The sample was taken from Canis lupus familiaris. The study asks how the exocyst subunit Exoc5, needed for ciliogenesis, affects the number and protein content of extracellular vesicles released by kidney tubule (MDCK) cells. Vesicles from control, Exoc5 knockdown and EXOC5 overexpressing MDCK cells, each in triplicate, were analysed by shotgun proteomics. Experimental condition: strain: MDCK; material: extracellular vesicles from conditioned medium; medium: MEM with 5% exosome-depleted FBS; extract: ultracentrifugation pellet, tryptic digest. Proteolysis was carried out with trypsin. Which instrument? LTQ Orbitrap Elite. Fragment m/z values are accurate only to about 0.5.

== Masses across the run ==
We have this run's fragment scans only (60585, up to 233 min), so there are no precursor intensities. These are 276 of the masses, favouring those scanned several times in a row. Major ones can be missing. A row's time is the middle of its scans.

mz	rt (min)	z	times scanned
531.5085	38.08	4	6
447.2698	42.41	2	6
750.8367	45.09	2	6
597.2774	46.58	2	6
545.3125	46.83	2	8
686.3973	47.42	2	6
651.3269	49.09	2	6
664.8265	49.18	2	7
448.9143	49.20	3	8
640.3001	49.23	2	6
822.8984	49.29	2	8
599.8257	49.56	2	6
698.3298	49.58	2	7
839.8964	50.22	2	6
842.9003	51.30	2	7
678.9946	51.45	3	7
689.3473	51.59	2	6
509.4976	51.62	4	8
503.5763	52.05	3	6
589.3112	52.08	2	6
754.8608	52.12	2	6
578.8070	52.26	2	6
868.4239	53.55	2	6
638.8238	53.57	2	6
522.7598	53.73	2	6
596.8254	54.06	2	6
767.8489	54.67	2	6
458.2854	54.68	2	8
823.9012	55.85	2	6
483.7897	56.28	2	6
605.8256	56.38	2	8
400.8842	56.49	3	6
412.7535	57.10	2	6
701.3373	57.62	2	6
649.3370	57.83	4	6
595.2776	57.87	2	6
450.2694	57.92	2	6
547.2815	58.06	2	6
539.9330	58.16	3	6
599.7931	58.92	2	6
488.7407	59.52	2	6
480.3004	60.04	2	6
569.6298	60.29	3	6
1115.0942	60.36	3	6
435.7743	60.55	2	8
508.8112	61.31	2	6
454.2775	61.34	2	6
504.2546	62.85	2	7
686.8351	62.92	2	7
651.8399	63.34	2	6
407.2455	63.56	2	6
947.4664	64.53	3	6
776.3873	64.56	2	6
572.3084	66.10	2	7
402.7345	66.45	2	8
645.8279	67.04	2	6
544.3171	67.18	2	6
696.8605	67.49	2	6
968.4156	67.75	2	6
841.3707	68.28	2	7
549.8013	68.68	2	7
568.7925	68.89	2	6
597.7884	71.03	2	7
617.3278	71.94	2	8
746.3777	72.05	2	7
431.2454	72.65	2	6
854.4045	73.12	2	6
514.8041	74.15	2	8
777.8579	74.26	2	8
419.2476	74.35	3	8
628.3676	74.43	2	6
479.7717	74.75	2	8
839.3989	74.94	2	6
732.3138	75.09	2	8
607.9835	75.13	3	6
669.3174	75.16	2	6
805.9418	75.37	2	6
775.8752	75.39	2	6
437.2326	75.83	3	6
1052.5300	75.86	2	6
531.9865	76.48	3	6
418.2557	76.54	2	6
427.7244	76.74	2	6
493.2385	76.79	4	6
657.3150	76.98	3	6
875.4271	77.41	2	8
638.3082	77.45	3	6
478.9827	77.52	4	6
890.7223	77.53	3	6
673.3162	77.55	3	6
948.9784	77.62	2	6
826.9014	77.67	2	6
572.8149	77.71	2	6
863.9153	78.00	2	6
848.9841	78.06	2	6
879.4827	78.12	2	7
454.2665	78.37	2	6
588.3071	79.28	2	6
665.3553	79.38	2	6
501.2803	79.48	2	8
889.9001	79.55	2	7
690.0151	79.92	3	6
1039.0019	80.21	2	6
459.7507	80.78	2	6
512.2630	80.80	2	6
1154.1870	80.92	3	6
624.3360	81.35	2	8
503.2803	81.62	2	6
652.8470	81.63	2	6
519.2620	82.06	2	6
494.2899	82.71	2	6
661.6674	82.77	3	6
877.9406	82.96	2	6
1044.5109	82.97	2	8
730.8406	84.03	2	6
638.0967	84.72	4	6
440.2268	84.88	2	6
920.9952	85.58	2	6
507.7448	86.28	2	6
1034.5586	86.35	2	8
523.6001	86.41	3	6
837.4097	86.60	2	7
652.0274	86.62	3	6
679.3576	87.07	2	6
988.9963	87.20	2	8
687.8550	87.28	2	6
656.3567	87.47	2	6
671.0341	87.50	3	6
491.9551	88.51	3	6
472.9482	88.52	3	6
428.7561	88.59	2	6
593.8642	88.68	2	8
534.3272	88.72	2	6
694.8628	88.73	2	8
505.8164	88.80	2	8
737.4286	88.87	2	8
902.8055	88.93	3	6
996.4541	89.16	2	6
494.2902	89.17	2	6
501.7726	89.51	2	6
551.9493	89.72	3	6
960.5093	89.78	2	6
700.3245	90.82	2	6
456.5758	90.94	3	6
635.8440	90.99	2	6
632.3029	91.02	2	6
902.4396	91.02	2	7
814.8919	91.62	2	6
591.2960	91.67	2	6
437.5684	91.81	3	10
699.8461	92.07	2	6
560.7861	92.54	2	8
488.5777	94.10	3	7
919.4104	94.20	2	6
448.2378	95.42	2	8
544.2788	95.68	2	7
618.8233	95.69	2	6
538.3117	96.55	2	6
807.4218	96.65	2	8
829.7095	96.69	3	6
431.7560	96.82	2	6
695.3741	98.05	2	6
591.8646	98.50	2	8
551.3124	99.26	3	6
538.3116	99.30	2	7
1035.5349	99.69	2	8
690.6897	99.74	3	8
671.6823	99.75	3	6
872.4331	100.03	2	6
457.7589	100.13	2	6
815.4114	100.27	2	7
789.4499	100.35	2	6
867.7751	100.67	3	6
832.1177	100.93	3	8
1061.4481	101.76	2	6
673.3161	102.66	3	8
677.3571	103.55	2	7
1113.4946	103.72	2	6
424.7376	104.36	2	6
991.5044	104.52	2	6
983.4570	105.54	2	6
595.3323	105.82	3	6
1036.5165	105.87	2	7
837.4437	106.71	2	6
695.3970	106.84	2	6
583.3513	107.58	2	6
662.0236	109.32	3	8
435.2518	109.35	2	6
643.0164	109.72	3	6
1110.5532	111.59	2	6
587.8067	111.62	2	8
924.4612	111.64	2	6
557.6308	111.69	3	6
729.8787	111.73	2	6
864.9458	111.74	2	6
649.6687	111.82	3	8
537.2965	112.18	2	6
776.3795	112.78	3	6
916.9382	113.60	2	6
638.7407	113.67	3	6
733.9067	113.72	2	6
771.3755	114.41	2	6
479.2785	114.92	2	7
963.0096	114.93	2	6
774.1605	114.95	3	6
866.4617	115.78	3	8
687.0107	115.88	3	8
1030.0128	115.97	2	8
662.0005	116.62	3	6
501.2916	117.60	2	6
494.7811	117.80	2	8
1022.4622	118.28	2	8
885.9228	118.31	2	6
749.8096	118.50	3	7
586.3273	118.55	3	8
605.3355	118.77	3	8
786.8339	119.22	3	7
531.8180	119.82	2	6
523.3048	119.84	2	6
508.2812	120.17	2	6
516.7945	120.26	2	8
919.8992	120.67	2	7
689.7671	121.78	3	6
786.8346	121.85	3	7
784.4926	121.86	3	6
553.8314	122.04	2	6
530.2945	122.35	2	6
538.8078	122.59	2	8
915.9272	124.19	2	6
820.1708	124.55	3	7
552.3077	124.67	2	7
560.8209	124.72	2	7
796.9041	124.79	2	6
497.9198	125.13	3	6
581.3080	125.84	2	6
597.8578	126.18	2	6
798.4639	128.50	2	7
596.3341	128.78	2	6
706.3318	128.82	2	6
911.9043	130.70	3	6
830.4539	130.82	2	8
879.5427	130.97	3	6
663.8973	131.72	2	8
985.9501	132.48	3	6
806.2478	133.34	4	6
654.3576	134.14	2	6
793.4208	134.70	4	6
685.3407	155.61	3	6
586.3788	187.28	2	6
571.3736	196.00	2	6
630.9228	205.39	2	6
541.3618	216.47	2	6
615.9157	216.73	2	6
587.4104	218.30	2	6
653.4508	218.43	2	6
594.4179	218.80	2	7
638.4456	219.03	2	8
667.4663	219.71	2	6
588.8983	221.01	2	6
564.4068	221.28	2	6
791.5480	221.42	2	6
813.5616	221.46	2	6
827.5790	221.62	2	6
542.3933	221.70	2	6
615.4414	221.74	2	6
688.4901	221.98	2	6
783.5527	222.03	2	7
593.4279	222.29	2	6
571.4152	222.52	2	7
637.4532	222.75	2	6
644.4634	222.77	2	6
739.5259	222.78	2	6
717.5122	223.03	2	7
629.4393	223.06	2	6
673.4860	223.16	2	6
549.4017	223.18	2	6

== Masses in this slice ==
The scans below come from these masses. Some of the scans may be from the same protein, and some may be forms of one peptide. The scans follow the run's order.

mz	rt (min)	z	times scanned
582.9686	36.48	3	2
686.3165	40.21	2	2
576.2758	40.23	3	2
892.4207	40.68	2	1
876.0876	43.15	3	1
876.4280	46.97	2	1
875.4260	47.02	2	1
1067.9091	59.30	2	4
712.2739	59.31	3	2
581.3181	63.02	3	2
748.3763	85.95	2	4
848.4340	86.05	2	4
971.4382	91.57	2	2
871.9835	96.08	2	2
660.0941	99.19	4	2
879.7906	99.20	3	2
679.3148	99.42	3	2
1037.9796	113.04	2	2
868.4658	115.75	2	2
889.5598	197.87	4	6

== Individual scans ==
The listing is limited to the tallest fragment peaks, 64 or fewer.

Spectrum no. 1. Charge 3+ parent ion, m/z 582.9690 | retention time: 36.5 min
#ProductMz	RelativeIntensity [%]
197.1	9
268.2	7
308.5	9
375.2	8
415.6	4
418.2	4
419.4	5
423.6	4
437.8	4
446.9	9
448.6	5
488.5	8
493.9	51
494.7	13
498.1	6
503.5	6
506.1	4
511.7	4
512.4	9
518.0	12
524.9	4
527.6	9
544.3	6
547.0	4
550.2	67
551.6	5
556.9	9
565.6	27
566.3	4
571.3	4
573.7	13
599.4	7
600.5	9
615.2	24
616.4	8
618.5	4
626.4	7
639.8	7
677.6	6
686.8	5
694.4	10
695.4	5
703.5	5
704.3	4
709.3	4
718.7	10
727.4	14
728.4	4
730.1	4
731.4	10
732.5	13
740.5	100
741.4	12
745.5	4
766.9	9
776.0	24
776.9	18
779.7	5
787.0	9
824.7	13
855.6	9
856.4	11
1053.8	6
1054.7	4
Shortlist:
- VPAPNSQPTQQSHSIR	secure, 99%
Interpreted peaks:
- 197.1: b2
- 268.2: b3
- 375.2: y3
- 446.9: b9++
- 493.9: y13+++
- 512.4: y4
- 518.0: y14+++
- 527.6: y9++
- 550.2: y15+++
- 566.3: b6
- 599.4: y5
- 618.5: b12++
- 694.4: b7
- 695.4: b7 M+1
- 709.3: y6-H2O
- 727.4: y6
- 728.4: y6 M+1
- 731.4: y13-H2O++
- 740.5: y13++
- 766.9: y14-H2O++
- 776.0: y14++
- 787.0: b15++
- 824.7: y15++
- 855.6: y7

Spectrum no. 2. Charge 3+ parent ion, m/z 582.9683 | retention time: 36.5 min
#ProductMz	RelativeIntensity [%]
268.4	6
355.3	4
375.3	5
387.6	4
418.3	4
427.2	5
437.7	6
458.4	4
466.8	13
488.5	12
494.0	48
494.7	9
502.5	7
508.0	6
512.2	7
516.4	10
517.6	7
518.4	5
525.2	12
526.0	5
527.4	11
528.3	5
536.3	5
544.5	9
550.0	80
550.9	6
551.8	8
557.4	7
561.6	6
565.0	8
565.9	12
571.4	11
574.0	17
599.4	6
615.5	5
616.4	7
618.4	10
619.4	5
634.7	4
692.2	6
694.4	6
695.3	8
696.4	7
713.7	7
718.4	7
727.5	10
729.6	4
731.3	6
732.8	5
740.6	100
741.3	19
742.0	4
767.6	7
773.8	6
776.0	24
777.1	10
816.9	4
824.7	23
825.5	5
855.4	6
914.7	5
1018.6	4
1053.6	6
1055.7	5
Same precursor as scan 1 and at about the same time. Recurring here: that scan's y6, y7, y9++, y13++, y13+++, y14++, y15++ and y15+++.
Shortlist:
- VPAPNSQPTQQSHSIR	secure, 99%
Interpreted peaks:
- 375.3: y3
- 494.0: y13+++
- 527.4: y9++
- 550.0: y15+++
- 565.9: b11-H2O++
- 599.4: y5
- 618.4: b12++
- 694.4: b7
- 727.5: y6
- 740.6: y13++
- 776.0: y14++
- 824.7: y15++
- 855.4: y7
- 1053.6: y9

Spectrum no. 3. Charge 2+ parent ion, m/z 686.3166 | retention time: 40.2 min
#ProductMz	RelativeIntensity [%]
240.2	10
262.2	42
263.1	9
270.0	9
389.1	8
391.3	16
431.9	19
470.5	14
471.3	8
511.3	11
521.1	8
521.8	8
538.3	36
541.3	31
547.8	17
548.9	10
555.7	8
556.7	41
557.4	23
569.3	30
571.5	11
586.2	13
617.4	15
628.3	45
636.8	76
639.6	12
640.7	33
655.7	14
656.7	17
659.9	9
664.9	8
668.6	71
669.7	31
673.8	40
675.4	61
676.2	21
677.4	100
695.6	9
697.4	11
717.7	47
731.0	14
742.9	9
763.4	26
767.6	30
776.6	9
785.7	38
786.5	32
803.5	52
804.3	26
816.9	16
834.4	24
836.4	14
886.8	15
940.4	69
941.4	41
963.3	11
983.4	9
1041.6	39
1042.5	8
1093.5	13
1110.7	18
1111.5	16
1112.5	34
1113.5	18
Shortlist:
- VC[Carbamidomethyl]ATHQHFESR	secure, 99%
Interpreted peaks:
- 262.2: y2
- 391.3: y3
- 538.3: y4
- 556.7: y9++
- 569.3: b5
- 636.8: y10++
- 675.4: y5
- 676.2: y5 M+1
- 677.4: parent-H2O++
- 697.4: b6
- 803.5: y6
- 804.3: y6 M+1
- 834.4: b7
- 940.4: y7
- 941.4: y7 M+1
- 1041.6: y8
- 1042.5: y8 M+1
- 1093.5: b9-NH3
- 1110.7: b9
- 1111.5: b9 M+1
- 1112.5: y9
- 1113.5: y9 M+1

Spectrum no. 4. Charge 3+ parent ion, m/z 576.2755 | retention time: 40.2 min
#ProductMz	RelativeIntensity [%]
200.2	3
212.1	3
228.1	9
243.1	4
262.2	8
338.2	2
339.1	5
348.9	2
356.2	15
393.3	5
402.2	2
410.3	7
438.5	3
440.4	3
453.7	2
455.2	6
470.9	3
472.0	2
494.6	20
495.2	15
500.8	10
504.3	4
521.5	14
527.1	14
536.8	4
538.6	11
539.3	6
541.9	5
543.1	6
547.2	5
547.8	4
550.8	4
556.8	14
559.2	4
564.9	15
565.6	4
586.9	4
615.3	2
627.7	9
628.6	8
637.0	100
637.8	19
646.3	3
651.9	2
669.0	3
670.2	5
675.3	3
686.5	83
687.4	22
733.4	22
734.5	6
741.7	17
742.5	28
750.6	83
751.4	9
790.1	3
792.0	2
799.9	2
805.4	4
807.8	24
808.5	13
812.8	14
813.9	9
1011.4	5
Relative to scan 3, the neutral mass is about 355.19 Da heavier. The peaks in common include that scan's y2, y5, y9++ and y10++.
Shortlist:
- LNQVC[Carbamidomethyl]ATHQHFESR	secure, 99%
Interpreted peaks:
- 200.2: a2
- 228.1: b2
- 262.2: y2
- 338.2: b3-H2O
- 356.2: b3
- 402.2: y6++
- 455.2: b4
- 470.9: y7++
- 500.8: y12+++
- 521.5: y8++
- 527.1: b9++
- 538.6: y13+++
- 556.8: y9++
- 615.3: b5
- 637.0: y10++
- 669.0: b11++
- 675.3: y5
- 686.5: y11++
- 733.4: b12++
- 750.6: y12++
- 807.8: y13++

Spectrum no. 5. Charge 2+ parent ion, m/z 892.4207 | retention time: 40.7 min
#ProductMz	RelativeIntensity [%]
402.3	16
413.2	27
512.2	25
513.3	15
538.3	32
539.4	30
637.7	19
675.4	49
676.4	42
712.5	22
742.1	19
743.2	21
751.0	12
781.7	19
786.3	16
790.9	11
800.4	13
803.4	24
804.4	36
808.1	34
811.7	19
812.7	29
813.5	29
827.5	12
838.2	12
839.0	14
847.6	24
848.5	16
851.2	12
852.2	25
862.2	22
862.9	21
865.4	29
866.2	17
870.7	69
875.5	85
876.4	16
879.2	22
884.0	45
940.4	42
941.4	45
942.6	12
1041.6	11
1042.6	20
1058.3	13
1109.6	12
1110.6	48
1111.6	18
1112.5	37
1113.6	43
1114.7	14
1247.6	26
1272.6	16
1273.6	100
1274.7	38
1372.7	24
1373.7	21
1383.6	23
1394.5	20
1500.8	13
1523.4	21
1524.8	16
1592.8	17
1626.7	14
Shortlist:
- [Carbamidomethyl]-LNQVC[Carbamidomethyl]ATHQHFESR	uncertain, 45%
- anything else	uncertain, 55%
Interpreted peaks:
- 413.2: b3
- 512.2: b4
- 538.3: y4
- 675.4: y5
- 786.3: y6-NH3
- 803.4: y6
- 940.4: y7
- 1041.6: y8
- 1109.6: b9
- 1112.5: y9
- 1272.6: y10

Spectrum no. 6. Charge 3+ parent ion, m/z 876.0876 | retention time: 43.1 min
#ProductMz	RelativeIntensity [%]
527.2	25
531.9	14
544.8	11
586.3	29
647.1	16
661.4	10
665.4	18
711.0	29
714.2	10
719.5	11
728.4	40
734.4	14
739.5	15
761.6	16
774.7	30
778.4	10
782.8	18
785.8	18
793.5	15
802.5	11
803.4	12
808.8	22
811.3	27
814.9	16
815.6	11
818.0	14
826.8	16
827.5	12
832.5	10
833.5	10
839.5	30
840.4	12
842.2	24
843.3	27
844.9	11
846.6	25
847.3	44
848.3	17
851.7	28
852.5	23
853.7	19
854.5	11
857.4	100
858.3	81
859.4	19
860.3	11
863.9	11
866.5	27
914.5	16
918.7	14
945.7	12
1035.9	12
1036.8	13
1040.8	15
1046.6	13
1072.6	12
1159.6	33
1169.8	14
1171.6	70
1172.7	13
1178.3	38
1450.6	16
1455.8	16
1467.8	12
Shortlist:
- SPSPPAQHTGQAPAQPC[Carbamidomethyl]ATSQPSAPR	probable, 90%
Interpreted peaks:
- 527.2: y5
- 544.8: b11++
- 665.4: b7
- 728.4: b15++
- 734.4: y14++
- 802.5: b8
- 843.3: y8
- 847.3: y25+++
- 914.5: y9
- 1159.6: b12
- 1171.6: y11
- 1172.7: y11 M+1
- 1178.3: y23++ or b24++
- 1455.8: b15
- 1467.8: y14

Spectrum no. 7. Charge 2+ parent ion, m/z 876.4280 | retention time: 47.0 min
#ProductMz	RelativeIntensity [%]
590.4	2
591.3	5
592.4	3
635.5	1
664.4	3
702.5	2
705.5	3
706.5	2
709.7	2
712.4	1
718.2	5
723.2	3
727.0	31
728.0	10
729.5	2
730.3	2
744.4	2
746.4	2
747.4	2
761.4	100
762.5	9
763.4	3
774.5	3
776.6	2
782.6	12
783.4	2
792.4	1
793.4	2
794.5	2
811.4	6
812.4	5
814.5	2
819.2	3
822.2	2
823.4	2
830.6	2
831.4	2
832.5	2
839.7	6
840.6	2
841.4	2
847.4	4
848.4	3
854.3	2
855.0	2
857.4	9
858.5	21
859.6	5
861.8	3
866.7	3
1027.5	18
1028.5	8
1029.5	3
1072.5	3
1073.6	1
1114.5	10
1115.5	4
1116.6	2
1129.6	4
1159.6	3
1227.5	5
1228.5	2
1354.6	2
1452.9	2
Shortlist:
- APEPQLSPHSDTSEVR selected as M+2	secure, 99%
Interpreted peaks:
- 591.3: y5
- 592.4: y5 M+1
- 705.5: b7-H2O
- 723.2: b7
- 727.0: y13++
- 782.6: y14-H2O++
- 1027.5: y9
- 1028.5: y9 M+1
- 1114.5: y10
- 1115.5: y10 M+1
- 1159.6: b11
- 1227.5: y11
- 1228.5: y11 M+1

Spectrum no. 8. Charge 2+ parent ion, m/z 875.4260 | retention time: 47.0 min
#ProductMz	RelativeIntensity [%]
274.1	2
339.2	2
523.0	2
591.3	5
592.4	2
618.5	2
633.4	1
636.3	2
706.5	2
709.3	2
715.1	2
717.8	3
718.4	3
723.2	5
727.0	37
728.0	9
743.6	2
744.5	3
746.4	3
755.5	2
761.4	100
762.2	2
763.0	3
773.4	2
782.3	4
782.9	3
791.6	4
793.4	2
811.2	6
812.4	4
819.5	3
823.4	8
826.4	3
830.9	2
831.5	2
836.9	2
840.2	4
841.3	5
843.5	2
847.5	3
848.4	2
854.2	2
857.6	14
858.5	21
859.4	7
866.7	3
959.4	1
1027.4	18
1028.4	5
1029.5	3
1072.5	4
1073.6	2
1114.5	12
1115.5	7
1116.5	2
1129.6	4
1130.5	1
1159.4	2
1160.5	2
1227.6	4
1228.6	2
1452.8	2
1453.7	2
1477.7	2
Shortlist:
- APEPQLSPHSDTSEVR	secure, 99%
Interpreted peaks:
- 274.1: y2
- 591.3: y5
- 592.4: y5 M+1
- 636.3: b6
- 723.2: b7
- 727.0: y13++
- 793.4: y7
- 1027.4: y9
- 1028.4: y9 M+1
- 1114.5: y10
- 1115.5: y10 M+1
- 1159.4: b11
- 1227.6: y11
- 1228.6: y11 M+1
- 1452.8: y13
- 1453.7: y13 M+1

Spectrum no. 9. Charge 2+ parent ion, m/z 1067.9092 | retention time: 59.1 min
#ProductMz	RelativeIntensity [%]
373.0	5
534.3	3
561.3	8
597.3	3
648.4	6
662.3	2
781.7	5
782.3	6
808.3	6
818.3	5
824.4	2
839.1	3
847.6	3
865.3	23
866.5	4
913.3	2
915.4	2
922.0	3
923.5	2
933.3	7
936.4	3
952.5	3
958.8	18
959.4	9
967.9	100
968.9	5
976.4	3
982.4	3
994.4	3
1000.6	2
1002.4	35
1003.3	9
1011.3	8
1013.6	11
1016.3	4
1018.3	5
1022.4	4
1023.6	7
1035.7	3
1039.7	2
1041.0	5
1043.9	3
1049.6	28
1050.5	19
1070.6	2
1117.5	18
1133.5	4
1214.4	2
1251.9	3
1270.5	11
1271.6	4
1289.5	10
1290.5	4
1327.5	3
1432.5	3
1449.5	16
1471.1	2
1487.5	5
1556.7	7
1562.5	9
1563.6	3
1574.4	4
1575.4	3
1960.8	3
Shortlist:
- LSPC[Carbamidomethyl]DLC[Carbamidomethyl]GDDHGC[Carbamidomethyl]SPC[Carbamidomethyl]ER	secure, 99%
Interpreted peaks:
- 561.3: y4
- 648.4: y5
- 808.3: y6
- 818.3: a7
- 865.3: y7
- 958.8: y16-H2O++
- 967.9: y16++
- 1002.4: y8
- 1003.3: y8 M+1
- 1011.3: y17++
- 1018.3: b9
- 1117.5: y9
- 1133.5: b10
- 1214.4: y10-H2O
- 1270.5: b11
- 1289.5: y11
- 1290.5: y11 M+1
- 1327.5: b12
- 1432.5: y12-NH3
- 1449.5: y12
- 1487.5: b13
- 1556.7: b14-H2O
- 1562.5: y13
- 1563.6: y13 M+1
- 1574.4: b14
- 1575.4: b14 M+1
- 1960.8: b17

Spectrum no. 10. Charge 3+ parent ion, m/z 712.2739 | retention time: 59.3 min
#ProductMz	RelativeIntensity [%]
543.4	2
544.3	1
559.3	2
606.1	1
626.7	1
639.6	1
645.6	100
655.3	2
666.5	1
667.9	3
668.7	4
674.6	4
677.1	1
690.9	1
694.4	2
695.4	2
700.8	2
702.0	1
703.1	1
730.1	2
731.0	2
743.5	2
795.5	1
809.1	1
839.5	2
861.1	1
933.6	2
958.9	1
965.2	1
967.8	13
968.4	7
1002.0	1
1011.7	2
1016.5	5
Shortlist:
- LSPC[Carbamidomethyl]DLC[Carbamidomethyl]GDDHGC[Carbamidomethyl]SPC[Carbamidomethyl]ER	probable, 90%
Interpreted peaks:
- 559.3: y9++
- 645.6: y11++ or y16+++
- 839.5: y14++
- 967.8: y16++
- 1011.7: y17++

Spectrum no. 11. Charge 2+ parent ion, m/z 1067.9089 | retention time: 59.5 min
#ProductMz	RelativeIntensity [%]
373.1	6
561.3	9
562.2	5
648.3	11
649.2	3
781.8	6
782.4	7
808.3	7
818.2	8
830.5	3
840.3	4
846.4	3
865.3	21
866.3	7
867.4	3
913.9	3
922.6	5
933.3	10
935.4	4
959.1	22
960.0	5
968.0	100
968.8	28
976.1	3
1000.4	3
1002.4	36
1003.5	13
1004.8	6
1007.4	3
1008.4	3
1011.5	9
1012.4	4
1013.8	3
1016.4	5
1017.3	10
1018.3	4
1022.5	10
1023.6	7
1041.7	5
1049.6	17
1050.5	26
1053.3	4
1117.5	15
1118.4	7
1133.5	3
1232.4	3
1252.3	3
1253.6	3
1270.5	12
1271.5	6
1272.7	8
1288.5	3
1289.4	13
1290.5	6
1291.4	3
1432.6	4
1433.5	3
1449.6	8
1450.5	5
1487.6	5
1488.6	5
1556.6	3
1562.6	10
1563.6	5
Same precursor as scan 9 and at about the same time. The peaks in common include that scan's y7, y8, y9, y11, y12, y13, y16++ and y17++.
Shortlist:
- LSPC[Carbamidomethyl]DLC[Carbamidomethyl]GDDHGC[Carbamidomethyl]SPC[Carbamidomethyl]ER	secure, 99%
Interpreted peaks:
- 561.3: y4
- 648.3: y5
- 649.2: y5 M+1
- 781.8: y13++
- 808.3: y6
- 818.2: a7
- 846.4: b7
- 865.3: y7
- 866.3: y7 M+1
- 959.1: y16-H2O++
- 968.0: y16++
- 1000.4: b9-H2O
- 1002.4: y8
- 1003.5: y8 M+1
- 1011.5: y17++
- 1117.5: y9
- 1118.4: y9 M+1
- 1133.5: b10
- 1232.4: y10
- 1270.5: b11
- 1289.4: y11
- 1290.5: y11 M+1
- 1432.6: y12-NH3
- 1433.5: y12-NH3 M+1
- 1449.6: y12
- 1450.5: y12 M+1
- 1487.6: b13
- 1488.6: b13 M+1
- 1556.6: b14-H2O
- 1562.6: y13
- 1563.6: y13 M+1

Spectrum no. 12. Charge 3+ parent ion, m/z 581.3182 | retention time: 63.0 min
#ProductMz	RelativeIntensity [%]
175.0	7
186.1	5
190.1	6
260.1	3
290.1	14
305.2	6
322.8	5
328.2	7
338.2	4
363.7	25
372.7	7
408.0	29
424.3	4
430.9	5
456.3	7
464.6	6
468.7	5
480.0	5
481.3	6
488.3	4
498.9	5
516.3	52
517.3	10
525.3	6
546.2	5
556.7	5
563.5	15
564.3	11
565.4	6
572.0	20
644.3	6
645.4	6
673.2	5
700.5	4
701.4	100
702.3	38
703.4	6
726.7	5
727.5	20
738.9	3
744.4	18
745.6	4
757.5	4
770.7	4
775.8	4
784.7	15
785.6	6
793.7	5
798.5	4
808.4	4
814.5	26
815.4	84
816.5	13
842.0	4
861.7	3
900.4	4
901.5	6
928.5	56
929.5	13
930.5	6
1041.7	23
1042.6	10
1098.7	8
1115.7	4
Shortlist:
- RLC[Carbamidomethyl]AATAAILGKPEDR	secure, 99%
Interpreted peaks:
- 175.0: y1
- 290.1: y2
- 408.0: y7++ or b8++
- 516.3: y4
- 517.3: y4 M+1
- 644.3: y5
- 673.2: b6
- 701.4: y6
- 702.3: y6 M+1
- 744.4: b7
- 745.6: b7 M+1
- 784.7: b15++ or y15-H2O++
- 793.7: y15++
- 814.5: y7
- 815.4: b8
- 816.5: b8 M+1
- 928.5: b9
- 929.5: b9 M+1
- 1041.7: b10
- 1042.6: b10 M+1
- 1098.7: b11

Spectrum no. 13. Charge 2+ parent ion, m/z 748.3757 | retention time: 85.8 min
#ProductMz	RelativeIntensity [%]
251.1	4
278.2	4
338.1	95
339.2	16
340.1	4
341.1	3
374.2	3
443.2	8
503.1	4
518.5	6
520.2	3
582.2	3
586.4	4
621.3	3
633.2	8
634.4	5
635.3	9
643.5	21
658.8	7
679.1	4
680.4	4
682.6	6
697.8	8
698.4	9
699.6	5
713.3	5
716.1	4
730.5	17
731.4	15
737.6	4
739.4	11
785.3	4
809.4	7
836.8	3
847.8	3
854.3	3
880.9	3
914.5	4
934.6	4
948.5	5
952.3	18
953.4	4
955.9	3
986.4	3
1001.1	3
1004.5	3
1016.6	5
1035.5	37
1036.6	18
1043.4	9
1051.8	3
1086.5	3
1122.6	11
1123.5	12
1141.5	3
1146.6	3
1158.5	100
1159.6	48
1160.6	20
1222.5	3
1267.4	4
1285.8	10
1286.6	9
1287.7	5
Shortlist:
- PIYSPEKVEDYR	secure, 99%
Interpreted peaks:
- 338.1: y2
- 374.2: b3
- 443.2: b4-H2O
- 582.2: y4
- 643.5: y10++
- 739.4: parent-H2O++
- 809.4: y6
- 914.5: b8
- 1035.5: y8
- 1036.6: y8 M+1
- 1043.4: b9
- 1122.6: y9
- 1141.5: b10-NH3
- 1158.5: b10
- 1159.6: b10 M+1
- 1285.8: y10
- 1286.6: y10 M+1

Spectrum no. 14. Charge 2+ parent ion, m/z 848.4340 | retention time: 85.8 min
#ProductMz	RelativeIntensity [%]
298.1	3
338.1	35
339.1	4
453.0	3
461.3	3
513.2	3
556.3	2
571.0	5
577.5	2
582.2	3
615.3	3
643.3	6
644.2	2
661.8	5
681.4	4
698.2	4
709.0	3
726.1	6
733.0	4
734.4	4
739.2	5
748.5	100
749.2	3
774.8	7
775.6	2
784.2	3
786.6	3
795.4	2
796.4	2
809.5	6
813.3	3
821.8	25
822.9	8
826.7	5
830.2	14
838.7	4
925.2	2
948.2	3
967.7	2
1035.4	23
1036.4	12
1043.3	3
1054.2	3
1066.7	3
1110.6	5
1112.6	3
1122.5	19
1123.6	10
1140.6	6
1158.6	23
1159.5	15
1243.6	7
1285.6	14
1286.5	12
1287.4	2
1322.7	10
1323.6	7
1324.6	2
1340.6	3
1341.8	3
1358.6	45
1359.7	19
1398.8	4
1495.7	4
Against scan 13, this peptide measures about 200.12 Da heavier. Recurring here: that scan's y2, y4, y8, y9 and y10. Shifted by that mass: that scan's b9 to 1243.6 (b11 here), b10 to 1358.6 (b12 here).
Shortlist:
- SLPIYSPEKVEDYR	secure, 99%
Interpreted peaks:
- 298.1: b3
- 338.1: y2
- 556.3: b5-H2O
- 582.2: y4
- 681.4: y5
- 748.5: y12++
- 1035.4: y8
- 1036.4: y8 M+1
- 1122.5: y9
- 1123.6: y9 M+1
- 1243.6: b11
- 1285.6: y10
- 1286.5: y10 M+1
- 1340.6: b12-H2O
- 1341.8: b12-H2O M+1
- 1358.6: b12
- 1359.7: b12 M+1
- 1398.8: y11
- 1495.7: y12

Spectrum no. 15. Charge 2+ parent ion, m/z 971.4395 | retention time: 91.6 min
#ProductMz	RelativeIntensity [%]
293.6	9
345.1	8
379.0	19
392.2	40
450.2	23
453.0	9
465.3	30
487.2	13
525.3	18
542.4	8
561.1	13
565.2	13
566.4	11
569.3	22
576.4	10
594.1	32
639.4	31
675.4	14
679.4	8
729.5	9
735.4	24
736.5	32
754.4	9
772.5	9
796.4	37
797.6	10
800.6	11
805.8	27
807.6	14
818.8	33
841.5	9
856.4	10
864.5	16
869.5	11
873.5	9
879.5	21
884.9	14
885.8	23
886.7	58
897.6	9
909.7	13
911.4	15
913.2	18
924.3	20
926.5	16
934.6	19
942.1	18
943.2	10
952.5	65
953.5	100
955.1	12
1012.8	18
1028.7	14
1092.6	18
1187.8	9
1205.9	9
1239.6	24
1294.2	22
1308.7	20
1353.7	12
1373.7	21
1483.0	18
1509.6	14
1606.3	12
Shortlist: no reliable match

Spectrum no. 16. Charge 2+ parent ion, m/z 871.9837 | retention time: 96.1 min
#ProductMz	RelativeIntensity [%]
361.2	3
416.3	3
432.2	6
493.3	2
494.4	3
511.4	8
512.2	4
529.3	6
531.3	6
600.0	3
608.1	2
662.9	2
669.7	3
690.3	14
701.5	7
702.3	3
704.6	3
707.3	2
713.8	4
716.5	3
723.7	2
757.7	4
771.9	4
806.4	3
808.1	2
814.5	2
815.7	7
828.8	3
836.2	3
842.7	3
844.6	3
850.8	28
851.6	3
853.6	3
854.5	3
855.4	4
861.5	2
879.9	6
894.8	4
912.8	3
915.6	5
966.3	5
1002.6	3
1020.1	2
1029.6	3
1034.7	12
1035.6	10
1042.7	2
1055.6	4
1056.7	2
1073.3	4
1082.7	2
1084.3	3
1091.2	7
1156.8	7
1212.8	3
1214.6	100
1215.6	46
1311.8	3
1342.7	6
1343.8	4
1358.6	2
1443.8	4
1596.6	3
Shortlist:
- ISVTQPDSTIGIVAVDK	secure, 99%
Interpreted peaks:
- 361.2: y3
- 432.2: y4
- 511.4: b5-H2O
- 529.3: b5
- 531.3: y5
- 701.5: y7
- 771.9: y15++
- 814.5: y8
- 915.6: y9
- 1002.6: y10
- 1042.7: b10
- 1214.6: y12
- 1215.6: y12 M+1
- 1311.8: b13
- 1342.7: y13
- 1343.8: y13 M+1
- 1443.8: y14

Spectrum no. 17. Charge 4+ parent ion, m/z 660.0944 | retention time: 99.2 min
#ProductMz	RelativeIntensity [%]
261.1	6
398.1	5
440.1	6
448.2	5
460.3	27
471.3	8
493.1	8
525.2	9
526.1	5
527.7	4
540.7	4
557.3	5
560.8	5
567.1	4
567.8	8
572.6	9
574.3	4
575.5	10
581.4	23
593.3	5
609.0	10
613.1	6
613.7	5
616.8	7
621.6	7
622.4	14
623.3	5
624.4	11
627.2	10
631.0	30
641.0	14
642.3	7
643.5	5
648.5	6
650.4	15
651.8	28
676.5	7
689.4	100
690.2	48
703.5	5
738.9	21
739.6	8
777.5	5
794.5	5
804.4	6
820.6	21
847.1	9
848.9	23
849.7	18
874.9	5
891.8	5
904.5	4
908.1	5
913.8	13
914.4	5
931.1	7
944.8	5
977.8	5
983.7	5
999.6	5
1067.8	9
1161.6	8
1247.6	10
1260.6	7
Shortlist:
- VRDQQGQEGYVPYNILTPHPGLR	secure, 99%
Interpreted peaks:
- 460.3: y12+++
- 581.4: b10++
- 627.2: b5
- 631.0: b11++
- 641.0: y11++
- 676.5: y6
- 689.4: y12++
- 738.9: y13++
- 777.5: y7
- 820.6: y14++
- 847.1: y22+++
- 848.9: y15++
- 913.8: y16++
- 931.1: b16++
- 977.8: y17++
- 1161.6: b10
- 1260.6: b11

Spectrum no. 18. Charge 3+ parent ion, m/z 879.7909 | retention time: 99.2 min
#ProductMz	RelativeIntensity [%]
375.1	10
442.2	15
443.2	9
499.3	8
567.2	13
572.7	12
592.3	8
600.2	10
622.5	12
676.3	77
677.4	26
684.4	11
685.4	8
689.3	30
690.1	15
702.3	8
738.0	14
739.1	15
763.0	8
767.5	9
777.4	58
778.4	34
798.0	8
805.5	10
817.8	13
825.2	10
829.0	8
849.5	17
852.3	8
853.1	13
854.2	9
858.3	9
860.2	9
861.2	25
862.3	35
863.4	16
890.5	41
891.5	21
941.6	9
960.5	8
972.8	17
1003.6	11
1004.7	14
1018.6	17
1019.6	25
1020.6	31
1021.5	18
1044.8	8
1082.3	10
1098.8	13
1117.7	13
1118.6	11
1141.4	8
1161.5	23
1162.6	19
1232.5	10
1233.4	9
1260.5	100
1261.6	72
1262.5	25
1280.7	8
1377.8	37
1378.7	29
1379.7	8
The same neutral mass as scan 17, at another charge and at about the same time. The peaks in common include that scan's b10, b11, y6, y7, y12++ and y13++.
Shortlist:
- VRDQQGQEGYVPYNILTPHPGLR	secure, 99%
Interpreted peaks:
- 442.2: y4
- 499.3: b4
- 676.3: y6
- 677.4: y6 M+1
- 684.4: b6
- 689.3: y12++
- 739.1: y13++
- 777.4: y7
- 778.4: y7 M+1
- 817.8: b14++
- 890.5: y8
- 891.5: y8 M+1
- 1003.6: y9
- 1098.8: b19++
- 1117.7: y10
- 1161.5: b10
- 1162.6: b10 M+1
- 1232.5: b22++ or a11
- 1260.5: b11
- 1261.6: b11 M+1
- 1280.7: y11
- 1377.8: y12
- 1378.7: y12 M+1

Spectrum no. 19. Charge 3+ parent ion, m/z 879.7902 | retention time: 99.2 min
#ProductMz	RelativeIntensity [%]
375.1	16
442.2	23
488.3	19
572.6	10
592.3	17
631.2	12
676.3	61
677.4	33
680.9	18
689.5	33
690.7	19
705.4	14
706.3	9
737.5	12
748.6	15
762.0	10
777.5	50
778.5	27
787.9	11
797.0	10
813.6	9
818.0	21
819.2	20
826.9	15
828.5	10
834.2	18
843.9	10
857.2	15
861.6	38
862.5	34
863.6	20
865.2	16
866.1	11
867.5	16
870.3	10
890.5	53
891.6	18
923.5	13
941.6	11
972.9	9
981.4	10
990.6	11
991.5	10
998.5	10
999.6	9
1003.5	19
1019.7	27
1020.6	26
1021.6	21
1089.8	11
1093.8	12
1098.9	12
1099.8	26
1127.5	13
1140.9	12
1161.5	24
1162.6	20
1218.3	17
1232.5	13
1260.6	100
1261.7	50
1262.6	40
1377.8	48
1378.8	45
The same neutral mass as scan 17, at another charge and at about the same time. Shared peaks include scan 17's b10, b11, y6, y7 and y12++.
Shortlist:
- VRDQQGQEGYVPYNILTPHPGLR	probable, 90%
Interpreted peaks:
- 442.2: y4
- 676.3: y6
- 677.4: y6 M+1
- 689.5: y12++
- 777.5: y7
- 778.5: y7 M+1
- 818.0: b14++
- 890.5: y8
- 891.6: y8 M+1
- 981.4: b17++ or b9-NH3
- 998.5: b9
- 1003.5: y9
- 1161.5: b10
- 1162.6: b10 M+1
- 1260.6: b11
- 1261.7: b11 M+1
- 1377.8: y12
- 1378.8: y12 M+1

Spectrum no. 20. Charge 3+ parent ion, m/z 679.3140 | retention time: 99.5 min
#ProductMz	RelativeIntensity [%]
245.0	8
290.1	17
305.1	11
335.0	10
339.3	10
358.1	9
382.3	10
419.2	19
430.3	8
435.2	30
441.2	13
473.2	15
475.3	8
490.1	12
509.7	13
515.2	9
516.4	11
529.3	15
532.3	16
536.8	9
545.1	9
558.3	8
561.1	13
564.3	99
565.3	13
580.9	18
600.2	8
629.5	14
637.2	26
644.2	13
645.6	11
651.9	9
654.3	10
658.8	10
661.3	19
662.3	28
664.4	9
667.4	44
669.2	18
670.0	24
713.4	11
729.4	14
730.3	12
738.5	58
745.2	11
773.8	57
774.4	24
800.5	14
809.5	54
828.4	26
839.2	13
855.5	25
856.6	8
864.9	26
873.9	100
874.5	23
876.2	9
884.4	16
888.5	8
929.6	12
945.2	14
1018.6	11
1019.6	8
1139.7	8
Shortlist:
- C[Carbamidomethyl]EEAATTIAAYWHGTQAR	secure, 99%
Interpreted peaks:
- 290.1: b2
- 419.2: b3
- 475.3: y4
- 490.1: b4
- 509.7: b10++ or y8++
- 532.3: y5
- 580.9: y10++
- 644.2: b6-H2O
- 662.3: b6
- 669.2: y6
- 738.5: y13++
- 773.8: y14++
- 809.5: y15++
- 855.5: y7
- 856.6: y7 M+1
- 873.9: y16++

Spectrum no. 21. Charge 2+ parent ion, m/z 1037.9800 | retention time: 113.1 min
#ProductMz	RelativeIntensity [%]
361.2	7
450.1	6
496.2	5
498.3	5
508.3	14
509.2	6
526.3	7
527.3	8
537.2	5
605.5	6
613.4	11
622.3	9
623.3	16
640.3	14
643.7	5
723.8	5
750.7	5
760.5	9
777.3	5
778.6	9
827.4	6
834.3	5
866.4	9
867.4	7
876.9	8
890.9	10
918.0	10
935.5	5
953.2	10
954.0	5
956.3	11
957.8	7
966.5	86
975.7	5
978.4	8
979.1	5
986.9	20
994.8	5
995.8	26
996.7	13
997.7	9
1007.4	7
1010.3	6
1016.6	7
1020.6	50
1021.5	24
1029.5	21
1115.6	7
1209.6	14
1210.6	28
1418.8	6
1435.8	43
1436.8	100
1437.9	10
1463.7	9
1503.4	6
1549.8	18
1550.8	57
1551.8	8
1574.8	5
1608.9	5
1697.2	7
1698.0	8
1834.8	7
Shortlist:
- GSPHFNPEPDAEALYTAMK	probable, 90%
Interpreted peaks:
- 361.2: b4-H2O
- 450.1: y4
- 498.3: a5
- 508.3: b5-H2O
- 509.2: b5-H2O M+1
- 526.3: b5
- 605.5: y11++
- 613.4: y5
- 622.3: b6-H2O
- 623.3: b6-NH3
- 640.3: b6
- 866.4: b8
- 935.5: a9
- 1209.6: y11
- 1418.8: y13-NH3
- 1435.8: y13
- 1549.8: y14
- 1608.9: b15-NH3

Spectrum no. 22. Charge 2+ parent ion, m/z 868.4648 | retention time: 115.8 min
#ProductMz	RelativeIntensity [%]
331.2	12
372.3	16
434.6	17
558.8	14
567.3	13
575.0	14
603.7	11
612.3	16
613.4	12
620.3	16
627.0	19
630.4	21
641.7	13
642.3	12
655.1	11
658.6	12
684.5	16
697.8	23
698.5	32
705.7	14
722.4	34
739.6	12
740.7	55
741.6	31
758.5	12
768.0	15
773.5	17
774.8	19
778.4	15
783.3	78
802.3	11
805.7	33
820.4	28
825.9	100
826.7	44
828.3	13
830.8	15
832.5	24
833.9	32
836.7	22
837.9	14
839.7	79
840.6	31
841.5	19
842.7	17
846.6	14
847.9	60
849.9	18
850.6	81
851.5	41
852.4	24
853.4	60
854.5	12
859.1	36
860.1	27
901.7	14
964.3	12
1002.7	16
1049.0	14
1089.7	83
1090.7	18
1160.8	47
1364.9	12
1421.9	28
Shortlist:
- NSLGGFASTQDTIIALK	secure, 99%
Interpreted peaks:
- 331.2: y3
- 372.3: b4
- 630.4: b7-NH3
- 658.6: y6
- 768.0: y15++
- 773.5: y7
- 859.1: parent-H2O++
- 901.7: y8
- 1002.7: y9
- 1089.7: y10
- 1090.7: y10 M+1
- 1160.8: y11
- 1364.9: y13
- 1421.9: y14

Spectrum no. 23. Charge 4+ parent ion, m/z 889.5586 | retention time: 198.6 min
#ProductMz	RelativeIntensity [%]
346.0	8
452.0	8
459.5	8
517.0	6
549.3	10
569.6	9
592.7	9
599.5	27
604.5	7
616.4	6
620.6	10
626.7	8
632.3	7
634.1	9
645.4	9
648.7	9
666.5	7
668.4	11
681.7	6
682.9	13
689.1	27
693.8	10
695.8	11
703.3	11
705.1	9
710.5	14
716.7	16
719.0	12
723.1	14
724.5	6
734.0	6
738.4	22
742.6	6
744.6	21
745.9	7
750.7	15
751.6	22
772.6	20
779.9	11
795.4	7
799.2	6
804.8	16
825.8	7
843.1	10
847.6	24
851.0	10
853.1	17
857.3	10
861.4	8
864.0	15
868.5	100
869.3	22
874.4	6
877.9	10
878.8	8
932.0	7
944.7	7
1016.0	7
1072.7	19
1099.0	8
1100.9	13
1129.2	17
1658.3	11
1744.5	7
Shortlist: unassigned

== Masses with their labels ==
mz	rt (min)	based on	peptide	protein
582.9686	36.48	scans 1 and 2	VPAPNSQPTQQSHSIR	Solute carrier family 29 member 1 (Augustine blood group) (A0A8C0S8X9)
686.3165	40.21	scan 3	VC[Carbamidomethyl]ATHQHFESR	MYO1B
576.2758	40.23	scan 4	LNQVC[Carbamidomethyl]ATHQHFESR	MYO1B
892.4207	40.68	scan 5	[Carbamidomethyl]-LNQVC[Carbamidomethyl]ATHQHFESR (only a guess)	MYO1B, if the peptide is right
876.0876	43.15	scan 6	SPSPPAQHTGQAPAQPC[Carbamidomethyl]ATSQPSAPR	ARHGAP17
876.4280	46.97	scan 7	APEPQLSPHSDTSEVR selected as M+2	Epidermal growth factor receptor kinase substrate 8-like protein 1 (A0A8C0LUN3)
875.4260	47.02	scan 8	APEPQLSPHSDTSEVR	Epidermal growth factor receptor kinase substrate 8-like protein 1 (A0A8C0LUN3)
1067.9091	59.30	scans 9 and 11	LSPC[Carbamidomethyl]DLC[Carbamidomethyl]GDDHGC[Carbamidomethyl]SPC[Carbamidomethyl]ER	CD109
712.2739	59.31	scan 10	LSPC[Carbamidomethyl]DLC[Carbamidomethyl]GDDHGC[Carbamidomethyl]SPC[Carbamidomethyl]ER	CD109
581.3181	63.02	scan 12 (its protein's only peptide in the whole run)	RLC[Carbamidomethyl]AATAAILGKPEDR	DDT (rests on one peptide)
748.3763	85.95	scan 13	PIYSPEKVEDYR	MYO1B
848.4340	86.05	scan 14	SLPIYSPEKVEDYR	MYO1B
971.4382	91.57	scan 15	unknown	-
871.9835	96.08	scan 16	ISVTQPDSTIGIVAVDK	CD109
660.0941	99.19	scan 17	VRDQQGQEGYVPYNILTPHPGLR	Epidermal growth factor receptor kinase substrate 8-like protein 1 (A0A8C0LUN3)
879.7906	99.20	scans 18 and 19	VRDQQGQEGYVPYNILTPHPGLR	Epidermal growth factor receptor kinase substrate 8-like protein 1 (A0A8C0LUN3)
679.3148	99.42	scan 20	C[Carbamidomethyl]EEAATTIAAYWHGTQAR	MYO1B
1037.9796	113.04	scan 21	GSPHFNPEPDAEALYTAMK	Annexin (A0A8C0R9F9)
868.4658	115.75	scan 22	NSLGGFASTQDTIIALK	CD109
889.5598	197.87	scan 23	unknown	-

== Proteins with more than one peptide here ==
- Scans 3, 4, 13, 14 and 20: 5 peptides of Unconventional myosin-Ib (MYO1B, A0A8C0YZX8). These scans cover residues 91-104, 510-523 and 810-827 of its 1167 residues. Scan 5 may belong here too.
- Scans 7, 8, 17, 18 and 19: 2 peptides of Epidermal growth factor receptor kinase substrate 8-like protein 1 (A0A8C0LUN3). These scans cover residues 514-536 and 616-631 of its 731 residues.
- Scans 9, 10, 11, 16 and 22: 3 peptides of CD109 antigen (CD109, A0A5F4D8V4). These scans cover residues 710-726, 1305-1321 and 1533-1550 of its 1577 residues.